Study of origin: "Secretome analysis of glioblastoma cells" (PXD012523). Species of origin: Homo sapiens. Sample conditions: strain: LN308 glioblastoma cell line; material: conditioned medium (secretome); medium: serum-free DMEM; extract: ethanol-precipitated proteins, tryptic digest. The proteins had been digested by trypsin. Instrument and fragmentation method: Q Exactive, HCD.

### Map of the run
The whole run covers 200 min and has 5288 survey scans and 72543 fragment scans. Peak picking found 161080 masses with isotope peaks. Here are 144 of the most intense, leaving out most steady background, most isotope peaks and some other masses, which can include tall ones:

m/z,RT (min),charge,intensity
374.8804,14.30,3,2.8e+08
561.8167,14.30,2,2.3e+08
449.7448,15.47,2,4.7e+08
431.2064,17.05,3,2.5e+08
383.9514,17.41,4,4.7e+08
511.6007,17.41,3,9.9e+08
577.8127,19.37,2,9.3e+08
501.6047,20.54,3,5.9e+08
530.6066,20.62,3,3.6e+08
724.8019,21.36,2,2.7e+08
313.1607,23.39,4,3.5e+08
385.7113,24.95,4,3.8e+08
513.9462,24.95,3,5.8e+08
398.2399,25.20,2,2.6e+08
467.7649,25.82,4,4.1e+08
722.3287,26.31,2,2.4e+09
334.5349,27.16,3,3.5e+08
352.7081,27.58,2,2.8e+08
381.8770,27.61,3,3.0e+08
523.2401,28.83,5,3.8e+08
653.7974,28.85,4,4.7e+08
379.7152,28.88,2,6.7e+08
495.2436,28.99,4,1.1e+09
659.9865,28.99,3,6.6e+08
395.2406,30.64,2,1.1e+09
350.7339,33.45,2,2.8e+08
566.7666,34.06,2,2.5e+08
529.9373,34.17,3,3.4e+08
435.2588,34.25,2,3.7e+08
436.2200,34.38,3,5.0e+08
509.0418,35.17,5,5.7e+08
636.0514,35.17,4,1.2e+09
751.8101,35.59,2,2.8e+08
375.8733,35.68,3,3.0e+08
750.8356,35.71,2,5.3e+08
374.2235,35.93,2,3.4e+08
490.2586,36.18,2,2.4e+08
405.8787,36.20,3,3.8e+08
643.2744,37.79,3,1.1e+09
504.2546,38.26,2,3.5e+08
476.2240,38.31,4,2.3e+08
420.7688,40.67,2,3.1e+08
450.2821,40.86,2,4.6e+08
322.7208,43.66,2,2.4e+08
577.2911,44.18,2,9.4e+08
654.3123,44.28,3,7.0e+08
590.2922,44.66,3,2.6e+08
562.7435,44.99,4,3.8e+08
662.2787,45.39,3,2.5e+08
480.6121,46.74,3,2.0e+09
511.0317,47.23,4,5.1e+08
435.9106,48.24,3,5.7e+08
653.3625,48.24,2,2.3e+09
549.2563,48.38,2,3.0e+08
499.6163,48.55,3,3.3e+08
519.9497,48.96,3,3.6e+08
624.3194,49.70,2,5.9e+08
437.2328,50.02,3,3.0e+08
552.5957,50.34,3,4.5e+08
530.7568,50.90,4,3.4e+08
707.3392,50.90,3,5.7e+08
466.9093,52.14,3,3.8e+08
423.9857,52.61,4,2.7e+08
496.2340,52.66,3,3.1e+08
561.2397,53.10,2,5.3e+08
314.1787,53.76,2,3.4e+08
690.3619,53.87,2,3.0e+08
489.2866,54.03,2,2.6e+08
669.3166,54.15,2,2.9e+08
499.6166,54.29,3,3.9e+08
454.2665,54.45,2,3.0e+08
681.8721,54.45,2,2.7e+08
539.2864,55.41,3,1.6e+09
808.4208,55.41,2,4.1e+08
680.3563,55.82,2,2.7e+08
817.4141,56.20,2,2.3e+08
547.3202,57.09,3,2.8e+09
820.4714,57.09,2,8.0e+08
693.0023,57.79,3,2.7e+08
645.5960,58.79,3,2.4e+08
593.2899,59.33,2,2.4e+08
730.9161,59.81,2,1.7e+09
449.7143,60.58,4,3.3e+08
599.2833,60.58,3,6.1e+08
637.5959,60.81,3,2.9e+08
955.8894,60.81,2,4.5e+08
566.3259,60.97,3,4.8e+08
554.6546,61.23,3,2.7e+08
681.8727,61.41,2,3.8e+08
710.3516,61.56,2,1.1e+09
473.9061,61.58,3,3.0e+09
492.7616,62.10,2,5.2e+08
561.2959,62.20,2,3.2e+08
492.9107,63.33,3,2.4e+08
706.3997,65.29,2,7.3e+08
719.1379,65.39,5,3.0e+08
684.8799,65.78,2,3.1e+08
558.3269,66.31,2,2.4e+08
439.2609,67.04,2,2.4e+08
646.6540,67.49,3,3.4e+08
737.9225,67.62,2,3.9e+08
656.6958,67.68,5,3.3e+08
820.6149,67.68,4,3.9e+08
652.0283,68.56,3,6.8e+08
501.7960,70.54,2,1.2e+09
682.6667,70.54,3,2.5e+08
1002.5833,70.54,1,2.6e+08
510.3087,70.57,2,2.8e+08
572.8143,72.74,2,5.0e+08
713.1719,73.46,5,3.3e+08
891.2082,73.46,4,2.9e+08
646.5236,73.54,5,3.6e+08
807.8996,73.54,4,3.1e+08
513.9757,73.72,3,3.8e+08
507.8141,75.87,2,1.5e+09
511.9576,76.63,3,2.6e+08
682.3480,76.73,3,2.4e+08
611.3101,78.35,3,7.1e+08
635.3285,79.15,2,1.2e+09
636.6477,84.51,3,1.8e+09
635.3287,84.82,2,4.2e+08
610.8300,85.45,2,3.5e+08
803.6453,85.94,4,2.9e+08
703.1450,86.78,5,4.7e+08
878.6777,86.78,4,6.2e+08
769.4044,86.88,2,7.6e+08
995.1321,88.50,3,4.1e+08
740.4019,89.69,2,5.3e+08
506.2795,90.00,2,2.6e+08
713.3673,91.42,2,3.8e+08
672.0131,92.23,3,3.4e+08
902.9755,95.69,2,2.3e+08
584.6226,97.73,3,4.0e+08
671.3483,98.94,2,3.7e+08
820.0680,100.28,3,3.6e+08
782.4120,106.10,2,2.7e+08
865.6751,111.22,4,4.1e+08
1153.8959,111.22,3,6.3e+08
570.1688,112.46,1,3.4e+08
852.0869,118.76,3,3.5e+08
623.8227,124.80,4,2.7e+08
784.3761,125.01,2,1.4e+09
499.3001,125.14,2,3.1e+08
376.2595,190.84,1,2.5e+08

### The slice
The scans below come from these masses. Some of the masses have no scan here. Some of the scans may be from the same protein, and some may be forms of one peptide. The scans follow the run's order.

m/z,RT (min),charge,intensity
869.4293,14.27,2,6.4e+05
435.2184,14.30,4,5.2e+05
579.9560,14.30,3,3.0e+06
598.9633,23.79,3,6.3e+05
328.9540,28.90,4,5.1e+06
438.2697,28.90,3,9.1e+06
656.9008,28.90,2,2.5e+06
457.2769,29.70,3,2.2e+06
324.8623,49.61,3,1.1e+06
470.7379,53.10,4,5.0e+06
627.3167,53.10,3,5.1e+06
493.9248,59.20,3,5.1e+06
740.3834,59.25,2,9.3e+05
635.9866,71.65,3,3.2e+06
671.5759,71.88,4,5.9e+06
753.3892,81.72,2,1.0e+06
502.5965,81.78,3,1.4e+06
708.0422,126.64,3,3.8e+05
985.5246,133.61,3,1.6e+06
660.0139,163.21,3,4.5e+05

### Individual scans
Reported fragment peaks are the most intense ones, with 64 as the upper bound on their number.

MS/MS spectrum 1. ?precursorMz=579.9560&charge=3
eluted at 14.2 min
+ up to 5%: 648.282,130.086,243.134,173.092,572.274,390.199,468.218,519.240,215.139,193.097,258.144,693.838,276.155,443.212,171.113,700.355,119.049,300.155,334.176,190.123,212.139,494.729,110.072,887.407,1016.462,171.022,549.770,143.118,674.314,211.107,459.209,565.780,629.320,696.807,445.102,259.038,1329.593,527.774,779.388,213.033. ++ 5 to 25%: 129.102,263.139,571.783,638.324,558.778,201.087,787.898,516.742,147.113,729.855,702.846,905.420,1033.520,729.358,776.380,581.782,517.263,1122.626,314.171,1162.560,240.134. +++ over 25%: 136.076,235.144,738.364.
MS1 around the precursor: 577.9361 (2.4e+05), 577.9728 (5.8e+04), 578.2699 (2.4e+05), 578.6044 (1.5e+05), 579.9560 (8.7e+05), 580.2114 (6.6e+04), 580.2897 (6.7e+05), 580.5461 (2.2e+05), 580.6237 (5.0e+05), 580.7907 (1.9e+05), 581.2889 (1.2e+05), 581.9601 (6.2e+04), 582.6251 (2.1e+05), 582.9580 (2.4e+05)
Assignment: YVAEIEKEKEENEK
Probability correct: 99%
Interpreted peaks:
  129.10 y1-H2O
  130.09 y1-NH3
  136.08 immonium Y
  143.12 internal VA-CO
  147.11 y1
  171.11 internal VA
  173.09 internal AE-CO
  201.09 internal AE
  215.14 internal EI-CO
  235.14 a2
  243.13 internal EI
  258.14 y2-H2O
  263.14 b2
  276.16 y2
  300.16 internal VAE
  314.17 internal AEI
  334.18 b3
  390.20 y3
  443.21 internal AEIE
  517.26 y8^2
  519.24 y4
  581.78 y9^2
  629.32 y10-H2O^2
  638.32 y10^2
  648.28 y5
  693.84 y11-H2O^2
  702.85 y11^2
  729.36 y12-H2O^2
  729.86 y12-NH3^2
  738.36 y12^2
  776.38 y6
  779.39 y13-NH3^2
  787.90 y13^2
  887.41 y7-H2O
  905.42 y7
  1033.52 y8
  1162.56 y9

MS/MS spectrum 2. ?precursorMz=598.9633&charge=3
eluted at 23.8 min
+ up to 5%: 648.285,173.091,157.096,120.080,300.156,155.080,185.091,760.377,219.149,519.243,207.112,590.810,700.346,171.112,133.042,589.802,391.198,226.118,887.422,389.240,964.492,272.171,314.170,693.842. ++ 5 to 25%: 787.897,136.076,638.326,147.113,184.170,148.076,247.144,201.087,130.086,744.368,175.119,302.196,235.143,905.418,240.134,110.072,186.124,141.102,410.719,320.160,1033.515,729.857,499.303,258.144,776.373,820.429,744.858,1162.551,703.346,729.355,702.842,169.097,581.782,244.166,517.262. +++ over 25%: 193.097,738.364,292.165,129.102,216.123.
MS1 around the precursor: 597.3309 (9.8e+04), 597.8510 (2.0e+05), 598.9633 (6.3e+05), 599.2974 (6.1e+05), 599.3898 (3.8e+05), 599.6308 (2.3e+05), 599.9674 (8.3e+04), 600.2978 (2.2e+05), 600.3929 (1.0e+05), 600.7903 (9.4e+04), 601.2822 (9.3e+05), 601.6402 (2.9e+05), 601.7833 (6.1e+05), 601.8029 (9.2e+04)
Relative to scan 1, this peptide measures about 57.02 Da heavier. Recurring here: that scan's y8, y8^2, y9, y9^2, y10^2, y11^2, y12^2 and y13^2. Shifted by that mass: that scan's b2 to 320.16, b3 to 391.20.
Assignment: [Carbamidomethyl]-YVAEIEKEKEENEK
Probability correct: 80%
Interpreted peaks:
  129.10 y1-H2O
  130.09 y1-NH3
  136.08 immonium Y
  147.11 y1
  171.11 internal VA
  173.09 internal AE-CO
  193.10 a1
  201.09 internal AE
  258.14 y2-H2O
  292.17 a2
  300.16 internal VAE
  314.17 internal AEI
  320.16 b2
  391.20 b3
  517.26 y8^2
  519.24 y4
  581.78 y9^2
  638.33 y10^2
  648.29 y5
  693.84 y11-H2O^2
  702.84 y11^2
  703.35 b11^2
  729.36 y12-H2O^2
  729.86 y12-NH3^2
  738.36 y12^2
  760.38 b12^2
  776.37 y6
  787.90 y13^2
  887.42 y7-H2O
  905.42 y7
  1033.52 y8
  1162.55 y9

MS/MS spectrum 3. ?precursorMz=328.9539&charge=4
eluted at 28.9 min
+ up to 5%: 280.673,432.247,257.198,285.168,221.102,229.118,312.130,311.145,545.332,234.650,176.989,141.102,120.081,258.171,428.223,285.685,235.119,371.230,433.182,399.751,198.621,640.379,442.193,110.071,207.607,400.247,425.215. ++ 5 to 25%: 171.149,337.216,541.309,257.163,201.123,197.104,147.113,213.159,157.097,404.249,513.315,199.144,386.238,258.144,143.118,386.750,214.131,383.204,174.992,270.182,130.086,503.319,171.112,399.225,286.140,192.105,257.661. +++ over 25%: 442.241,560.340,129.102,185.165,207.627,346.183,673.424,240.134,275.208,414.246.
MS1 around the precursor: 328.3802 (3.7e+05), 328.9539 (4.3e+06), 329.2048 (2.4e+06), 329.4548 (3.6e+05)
Assignment: GRDIVVLGVEKK
Probability correct: 99%
Interpreted peaks:
  129.10 y1-H2O
  130.09 y1-NH3
  143.12 internal LG-CO
  147.11 y1
  157.10 internal GV
  171.11 internal LG
  171.15 internal VV-CO
  185.17 internal IV-CO
  197.10 b2-NH3
  199.14 internal VV
  201.12 internal DI-CO
  213.16 internal IV
  214.13 b2
  229.12 internal DI
  240.13 internal EK-H2O
  257.20 y2-H2O
  258.14 internal EK
  258.17 y7^3
  270.18 internal VLG
  275.21 y2
  280.67 y5^2
  286.14 internal GVE
  311.15 b3-H2O
  312.13 b3-NH3
  337.22 y6^2
  386.24 y3-H2O
  386.75 y7^2
  399.23 internal LGVE
  404.25 y3
  414.25 a4
  425.22 b4-NH3
  442.24 b4
  503.32 y4
  513.32 a5
  541.31 b5
  560.34 y5
  640.38 b6
  673.42 y6

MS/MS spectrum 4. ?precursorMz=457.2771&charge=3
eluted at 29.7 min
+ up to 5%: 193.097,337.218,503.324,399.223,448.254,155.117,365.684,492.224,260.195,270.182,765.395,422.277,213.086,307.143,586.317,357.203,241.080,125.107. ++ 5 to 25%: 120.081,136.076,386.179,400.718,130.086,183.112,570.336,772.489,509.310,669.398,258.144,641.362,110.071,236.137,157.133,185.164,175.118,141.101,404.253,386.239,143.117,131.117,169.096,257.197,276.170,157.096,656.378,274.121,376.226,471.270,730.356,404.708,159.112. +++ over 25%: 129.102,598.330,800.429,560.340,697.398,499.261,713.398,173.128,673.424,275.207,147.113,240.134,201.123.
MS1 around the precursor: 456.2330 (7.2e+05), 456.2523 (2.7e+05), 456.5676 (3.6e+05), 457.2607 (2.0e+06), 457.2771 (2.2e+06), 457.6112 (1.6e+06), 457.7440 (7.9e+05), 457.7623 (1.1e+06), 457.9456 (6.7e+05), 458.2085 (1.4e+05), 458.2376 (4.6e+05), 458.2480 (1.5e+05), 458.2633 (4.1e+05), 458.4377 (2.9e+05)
Relative to scan 3, the neutral mass is about 57.02 Da heavier. The peaks in common include scan 3's y1, y2, y3, y4, y5, y6 and y6^2. Shifted by that mass: scan 3's b4 to 499.26, b5 to 598.33, b6 to 697.40.
Assignment: [Carbamidomethyl]-GRDIVVLGVEKK
Probability correct: 50%
Other contenders: GRD[Carbamidomethyl]IVVLGVEKK 10%
Interpreted peaks for the leading candidate:
  129.10 y1-H2O
  130.09 y1-NH3
  147.11 y1
  257.20 y2-H2O
  270.18 internal VLG
  275.21 y2
  337.22 y6^2
  386.18 b3
  386.24 y3-H2O
  399.22 internal LGVE
  404.25 y3
  471.27 a4
  499.26 b4
  503.32 y4
  560.34 y5
  570.34 a5
  598.33 b5
  673.42 y6
  697.40 b6
  772.49 y7

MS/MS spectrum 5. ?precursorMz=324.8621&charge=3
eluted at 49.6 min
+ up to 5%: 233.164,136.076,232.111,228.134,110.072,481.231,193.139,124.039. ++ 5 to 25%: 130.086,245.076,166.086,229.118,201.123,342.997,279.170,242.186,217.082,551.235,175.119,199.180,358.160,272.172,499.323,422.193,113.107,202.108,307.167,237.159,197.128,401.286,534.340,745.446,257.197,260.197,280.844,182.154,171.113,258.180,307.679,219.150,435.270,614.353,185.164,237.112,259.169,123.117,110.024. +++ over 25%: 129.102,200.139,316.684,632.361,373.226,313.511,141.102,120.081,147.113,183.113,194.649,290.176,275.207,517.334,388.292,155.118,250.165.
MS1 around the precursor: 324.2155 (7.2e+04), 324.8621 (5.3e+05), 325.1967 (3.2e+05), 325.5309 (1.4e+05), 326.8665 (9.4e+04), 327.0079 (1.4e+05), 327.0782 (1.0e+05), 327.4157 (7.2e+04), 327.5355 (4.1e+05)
Assignment: NILDELKK
Probability correct: 50%
Other contenders: NILDEIKK 50%
Interpreted peaks for the leading candidate:
  129.10 y1-H2O
  130.09 y1-NH3
  147.11 y1
  194.65 y3^2
  200.14 a2
  201.12 internal LD-CO
  217.08 internal DE-CO
  228.13 b2
  229.12 internal LD
  242.19 internal LK
  245.08 internal DE
  250.17 y4-H2O^2
  257.20 y2-H2O
  258.18 y2-NH3
  259.17 y4^2
  275.21 y2
  307.68 y5-H2O^2
  316.68 y5^2
  358.16 internal LDE
  373.23 y6^2
  388.29 y3
  499.32 y4-H2O
  517.33 y4
  614.35 y5-H2O
  632.36 y5
  745.45 y6

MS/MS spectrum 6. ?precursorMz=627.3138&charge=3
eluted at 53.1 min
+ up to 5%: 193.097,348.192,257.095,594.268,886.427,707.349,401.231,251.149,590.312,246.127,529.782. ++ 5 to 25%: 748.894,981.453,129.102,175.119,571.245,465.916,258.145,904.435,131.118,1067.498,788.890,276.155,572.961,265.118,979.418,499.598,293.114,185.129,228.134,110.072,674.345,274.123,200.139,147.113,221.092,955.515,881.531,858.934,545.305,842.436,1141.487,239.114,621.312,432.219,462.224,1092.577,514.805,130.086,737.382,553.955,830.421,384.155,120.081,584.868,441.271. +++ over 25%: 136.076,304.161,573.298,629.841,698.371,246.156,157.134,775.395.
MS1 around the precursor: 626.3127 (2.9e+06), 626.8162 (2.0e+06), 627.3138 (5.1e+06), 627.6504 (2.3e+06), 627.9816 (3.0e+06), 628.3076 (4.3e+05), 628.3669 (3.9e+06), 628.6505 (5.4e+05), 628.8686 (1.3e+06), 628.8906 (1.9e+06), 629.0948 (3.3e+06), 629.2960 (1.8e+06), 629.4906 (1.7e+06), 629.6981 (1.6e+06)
Assignment: YGYTHLSAGELLRDER
Probability correct: 99%
Interpreted peaks:
  110.07 immonium H
  136.08 immonium Y
  175.12 y1
  193.10 a2
  221.09 b2
  239.11 internal TH
  251.15 internal HL
  265.12 internal YT
  304.16 y2
  384.16 b3
  401.23 y6^2
  499.60 y13^3
  529.78 y9^2
  553.96 y14^3
  572.96 y15^3
  573.30 y10^2
  621.31 precursor-H2O^3
  629.84 y11^2
  698.37 y12^2
  748.89 y13^2
  788.89 b14^2
  830.42 y14^2
  858.93 y15^2

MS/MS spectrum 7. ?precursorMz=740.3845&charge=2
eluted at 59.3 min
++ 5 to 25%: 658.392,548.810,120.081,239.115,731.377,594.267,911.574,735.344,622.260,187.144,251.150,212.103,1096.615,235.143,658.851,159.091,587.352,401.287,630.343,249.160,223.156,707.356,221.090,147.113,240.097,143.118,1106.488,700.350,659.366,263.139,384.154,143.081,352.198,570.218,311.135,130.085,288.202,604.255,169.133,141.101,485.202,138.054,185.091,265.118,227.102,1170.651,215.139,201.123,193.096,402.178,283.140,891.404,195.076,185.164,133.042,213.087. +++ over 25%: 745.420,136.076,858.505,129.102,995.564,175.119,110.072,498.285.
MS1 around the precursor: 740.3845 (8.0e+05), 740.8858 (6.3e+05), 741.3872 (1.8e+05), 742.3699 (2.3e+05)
Relative to scan 6, the neutral mass is about 400.17 Da lighter. The peaks in common include scan 6's b2, b3 and y1. Moved by the same mass, divided by the ion's charge: scan 6's y12^2 to 498.29 (y9^2 here), y13^2 to 548.81 (y10^2 here), y14^2 to 630.34 (y11^2 here), y15^2 to 658.85 (y12^2 here).
Assignment: YGYTHLSAGELLR
Probability correct: 99%
Interpreted peaks:
  110.07 immonium H
  136.08 immonium Y
  175.12 y1
  193.10 a2
  201.12 internal LS
  221.09 b2
  223.16 internal HL-CO
  239.12 internal TH
  251.15 internal HL
  265.12 internal YT
  288.20 y2
  352.20 internal THL
  384.15 b3
  401.29 y3
  402.18 internal YTH
  485.20 b4
  498.29 y9^2
  548.81 y10^2
  587.35 y5
  594.27 a5
  604.26 b5-H2O
  622.26 b5
  630.34 y11^2
  658.39 y6
  658.85 y12^2
  707.36 a6
  731.38 precursor-H2O^2
  735.34 b6
  745.42 y7
  858.51 y8
  995.56 y9
  1096.62 y10

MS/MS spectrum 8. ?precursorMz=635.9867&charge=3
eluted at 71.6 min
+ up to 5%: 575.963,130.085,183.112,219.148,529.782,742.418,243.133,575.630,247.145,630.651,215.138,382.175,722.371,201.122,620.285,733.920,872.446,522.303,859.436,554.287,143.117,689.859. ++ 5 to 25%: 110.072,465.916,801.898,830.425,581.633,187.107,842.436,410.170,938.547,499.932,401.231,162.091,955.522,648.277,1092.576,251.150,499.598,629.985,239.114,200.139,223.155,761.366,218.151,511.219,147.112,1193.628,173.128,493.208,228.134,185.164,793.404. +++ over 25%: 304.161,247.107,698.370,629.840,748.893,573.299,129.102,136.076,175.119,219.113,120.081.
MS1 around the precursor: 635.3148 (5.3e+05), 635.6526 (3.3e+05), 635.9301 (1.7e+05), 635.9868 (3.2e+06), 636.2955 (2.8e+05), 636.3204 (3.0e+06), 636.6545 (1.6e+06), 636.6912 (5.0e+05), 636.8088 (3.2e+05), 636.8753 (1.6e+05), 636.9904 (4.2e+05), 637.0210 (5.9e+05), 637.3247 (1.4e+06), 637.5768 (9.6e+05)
Relative to scan 6, the neutral mass is about 26.02 Da heavier. Recurring here: that scan's y6^2, y9^2, y10^2, y11^2, y12^2, y13^2, y13^3 and y14^2. Moved by the same mass, divided by the ion's charge: scan 6's b2 to 247.11, b3 to 410.17, b14^2 to 801.90.
Assignment: [Delta:H(2)C(2)]-YGYTHLSAGELLRDER
Probability correct: 85%
Interpreted peaks:
  110.07 immonium H
  136.08 immonium Y
  162.09 a1
  173.13 internal LS-CO
  175.12 y1
  183.11 internal LS-H2O
  201.12 internal LS
  215.14 internal EL-CO
  219.11 a2
  223.16 internal HL-CO
  239.11 internal TH
  243.13 internal EL
  247.11 b2
  251.15 internal HL
  304.16 y2
  382.18 a3
  401.23 y6^2
  410.17 b3
  493.21 b4-H2O
  499.60 y13^3
  499.93 y13^3 13C
  511.22 b4
  529.78 y9^2
  573.30 y10^2
  620.29 a5
  629.84 y11^2
  629.99 precursor-H2O^3
  648.28 b5
  689.86 y12-NH3^2
  698.37 y12^2
  748.89 y13^2
  761.37 b6
  801.90 b14^2
  830.43 y14^2

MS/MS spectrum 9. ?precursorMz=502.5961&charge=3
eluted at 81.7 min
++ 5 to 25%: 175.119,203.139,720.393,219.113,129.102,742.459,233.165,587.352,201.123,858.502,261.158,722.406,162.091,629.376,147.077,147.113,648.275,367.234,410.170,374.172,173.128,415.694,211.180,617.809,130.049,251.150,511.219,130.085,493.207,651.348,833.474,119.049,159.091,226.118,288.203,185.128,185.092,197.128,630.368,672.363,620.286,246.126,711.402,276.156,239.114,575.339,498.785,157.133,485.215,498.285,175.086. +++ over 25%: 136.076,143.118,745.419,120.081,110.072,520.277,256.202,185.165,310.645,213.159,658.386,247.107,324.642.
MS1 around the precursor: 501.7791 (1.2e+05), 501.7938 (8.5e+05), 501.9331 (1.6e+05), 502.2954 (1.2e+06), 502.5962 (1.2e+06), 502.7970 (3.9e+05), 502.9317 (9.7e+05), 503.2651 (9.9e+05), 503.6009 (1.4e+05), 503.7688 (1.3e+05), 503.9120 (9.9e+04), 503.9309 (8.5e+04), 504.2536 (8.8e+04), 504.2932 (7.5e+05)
Relative to scan 7, this peptide measures about 26.01 Da heavier. Recurring here: scan 7's y1, y2, y5, y6, y7, y8 and y9^2. Shifted by that mass: that scan's b2 to 247.11, b3 to 410.17, b4 to 511.22, b5 to 648.28.
Assignment: [Delta:H(2)C(2)]-YGYTHLSAGELLR
Probability correct: 85%
Interpreted peaks:
  110.07 immonium H
  136.08 immonium Y
  162.09 a1
  175.12 y1
  219.11 a2
  247.11 b2
  288.20 y2
  324.64 b5^2
  410.17 b3
  415.69 b7-H2O^2
  493.21 b4-H2O
  498.29 y9^2
  498.79 y9^2 13C
  511.22 b4
  587.35 y5
  620.29 a5
  648.28 b5
  658.39 y6
  745.42 y7
  858.50 y8

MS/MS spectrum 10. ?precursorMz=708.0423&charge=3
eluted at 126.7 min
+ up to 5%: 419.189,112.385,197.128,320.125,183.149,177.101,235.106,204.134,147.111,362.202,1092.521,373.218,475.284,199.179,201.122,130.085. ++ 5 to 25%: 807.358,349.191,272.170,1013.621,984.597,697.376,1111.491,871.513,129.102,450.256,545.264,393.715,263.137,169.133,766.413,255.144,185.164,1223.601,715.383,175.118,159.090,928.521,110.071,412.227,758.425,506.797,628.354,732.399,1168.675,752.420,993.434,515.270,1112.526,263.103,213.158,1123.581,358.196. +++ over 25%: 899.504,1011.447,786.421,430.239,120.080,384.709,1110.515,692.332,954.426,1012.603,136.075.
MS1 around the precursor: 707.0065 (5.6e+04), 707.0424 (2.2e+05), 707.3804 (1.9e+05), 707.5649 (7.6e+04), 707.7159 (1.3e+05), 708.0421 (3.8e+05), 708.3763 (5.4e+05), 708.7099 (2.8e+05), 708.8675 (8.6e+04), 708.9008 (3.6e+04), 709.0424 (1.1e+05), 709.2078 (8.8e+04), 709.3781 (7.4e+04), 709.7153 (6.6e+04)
Assignment: [Carbamidomethyl]-RPFGISALIVGFDFDGTPR
Probability correct: 65%
Interpreted peaks:
  120.08 immonium F
  175.12 y1
  185.16 internal IV-CO
  201.12 internal IS
  213.16 internal IV
  235.11 internal FD-CO
  255.14 y2-NH3
  263.10 internal FD
  272.17 y2
  320.13 internal GFD
  349.19 b6-H2O^2
  358.20 b6^2
  373.22 y3
  384.71 b7-H2O^2
  393.72 b7^2
  412.23 y4-H2O
  419.19 internal VGFD
  430.24 y4
  450.26 b8^2
  506.80 b9^2
  515.27 b4
  545.26 y5
  628.35 b5
  692.33 y6
  697.38 b6-H2O
  715.38 b6
  758.43 a7
  786.42 b7
  807.36 y7
  871.51 a8
  899.50 b8
  954.43 y8
  993.43 y9-H2O
  1011.45 y9
  1110.52 y10
  1168.68 b11
  1223.60 y11

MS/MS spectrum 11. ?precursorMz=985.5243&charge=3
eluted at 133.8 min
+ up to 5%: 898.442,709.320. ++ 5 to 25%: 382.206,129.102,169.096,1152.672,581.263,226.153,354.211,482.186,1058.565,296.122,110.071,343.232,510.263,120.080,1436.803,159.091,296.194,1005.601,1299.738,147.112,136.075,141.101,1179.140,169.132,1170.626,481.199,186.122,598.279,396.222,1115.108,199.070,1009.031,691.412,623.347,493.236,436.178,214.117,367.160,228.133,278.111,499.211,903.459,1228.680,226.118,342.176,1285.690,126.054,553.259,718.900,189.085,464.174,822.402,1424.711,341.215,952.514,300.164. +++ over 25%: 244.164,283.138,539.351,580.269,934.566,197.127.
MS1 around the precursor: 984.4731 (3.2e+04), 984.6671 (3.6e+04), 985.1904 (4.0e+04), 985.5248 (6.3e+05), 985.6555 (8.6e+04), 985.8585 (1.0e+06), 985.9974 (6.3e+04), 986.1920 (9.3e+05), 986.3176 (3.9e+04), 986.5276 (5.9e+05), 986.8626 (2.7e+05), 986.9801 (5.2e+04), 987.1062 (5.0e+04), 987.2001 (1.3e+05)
Assignment: unidentified

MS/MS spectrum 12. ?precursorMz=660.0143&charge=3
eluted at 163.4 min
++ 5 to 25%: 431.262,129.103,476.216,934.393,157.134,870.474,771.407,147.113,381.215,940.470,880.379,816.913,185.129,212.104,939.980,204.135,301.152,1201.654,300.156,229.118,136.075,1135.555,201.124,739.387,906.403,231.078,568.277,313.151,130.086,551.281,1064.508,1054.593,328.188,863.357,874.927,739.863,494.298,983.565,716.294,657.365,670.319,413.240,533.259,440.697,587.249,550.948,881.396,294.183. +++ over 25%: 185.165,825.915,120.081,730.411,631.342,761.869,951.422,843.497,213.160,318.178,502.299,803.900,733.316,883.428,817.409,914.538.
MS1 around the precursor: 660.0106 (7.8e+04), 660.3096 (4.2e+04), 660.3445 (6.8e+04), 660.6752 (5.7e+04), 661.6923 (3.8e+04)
Assignment: unknown

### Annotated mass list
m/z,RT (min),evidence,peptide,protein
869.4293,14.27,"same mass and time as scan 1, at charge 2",YVAEIEKEKEENEK,PSMA7
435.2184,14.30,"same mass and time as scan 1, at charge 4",YVAEIEKEKEENEK,PSMA7
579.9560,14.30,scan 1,YVAEIEKEKEENEK,PSMA7
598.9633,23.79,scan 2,[Carbamidomethyl]-YVAEIEKEKEENEK (uncertain),"PSMA7, if the peptide is right"
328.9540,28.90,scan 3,GRDIVVLGVEKK,PSMA7
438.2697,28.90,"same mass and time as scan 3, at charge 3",GRDIVVLGVEKK,PSMA7
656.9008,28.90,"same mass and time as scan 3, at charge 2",GRDIVVLGVEKK,PSMA7
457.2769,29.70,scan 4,[Carbamidomethyl]-GRDIVVLGVEKK (uncertain),"PSMA7, if the peptide is right"
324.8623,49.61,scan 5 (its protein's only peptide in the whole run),NILDELKK (I or L uncertain),ASDURF (or a close relative) (rests on one peptide)
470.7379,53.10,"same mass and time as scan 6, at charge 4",YGYTHLSAGELLRDER,CMPK1
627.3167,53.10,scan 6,YGYTHLSAGELLRDER,CMPK1
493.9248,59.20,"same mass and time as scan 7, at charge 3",YGYTHLSAGELLR,CMPK1
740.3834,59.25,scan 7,YGYTHLSAGELLR,CMPK1
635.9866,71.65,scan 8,[Delta:H(2)C(2)]-YGYTHLSAGELLRDER,CMPK1
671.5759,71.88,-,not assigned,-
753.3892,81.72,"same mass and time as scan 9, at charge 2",[Delta:H(2)C(2)]-YGYTHLSAGELLR,CMPK1
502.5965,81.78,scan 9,[Delta:H(2)C(2)]-YGYTHLSAGELLR,CMPK1
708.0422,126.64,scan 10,[Carbamidomethyl]-RPFGISALIVGFDFDGTPR (uncertain),"PSMA7, if the peptide is right"
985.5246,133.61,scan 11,not assigned,-
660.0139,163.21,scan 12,not assigned,-

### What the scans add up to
- Scans 1 and 3: 2 peptides of Proteasome subunit alpha type-7 (PSMA7, O14818). These scans cover residues 37-48 and 228-241 of its 248 residues. Scans 2, 4 and 10 may belong here too.
- Scans 6, 7, 8 and 9: 2 peptides of UMP-CMP kinase (CMPK1, P30085). These scans cover residues 27-42 of its 196 residues.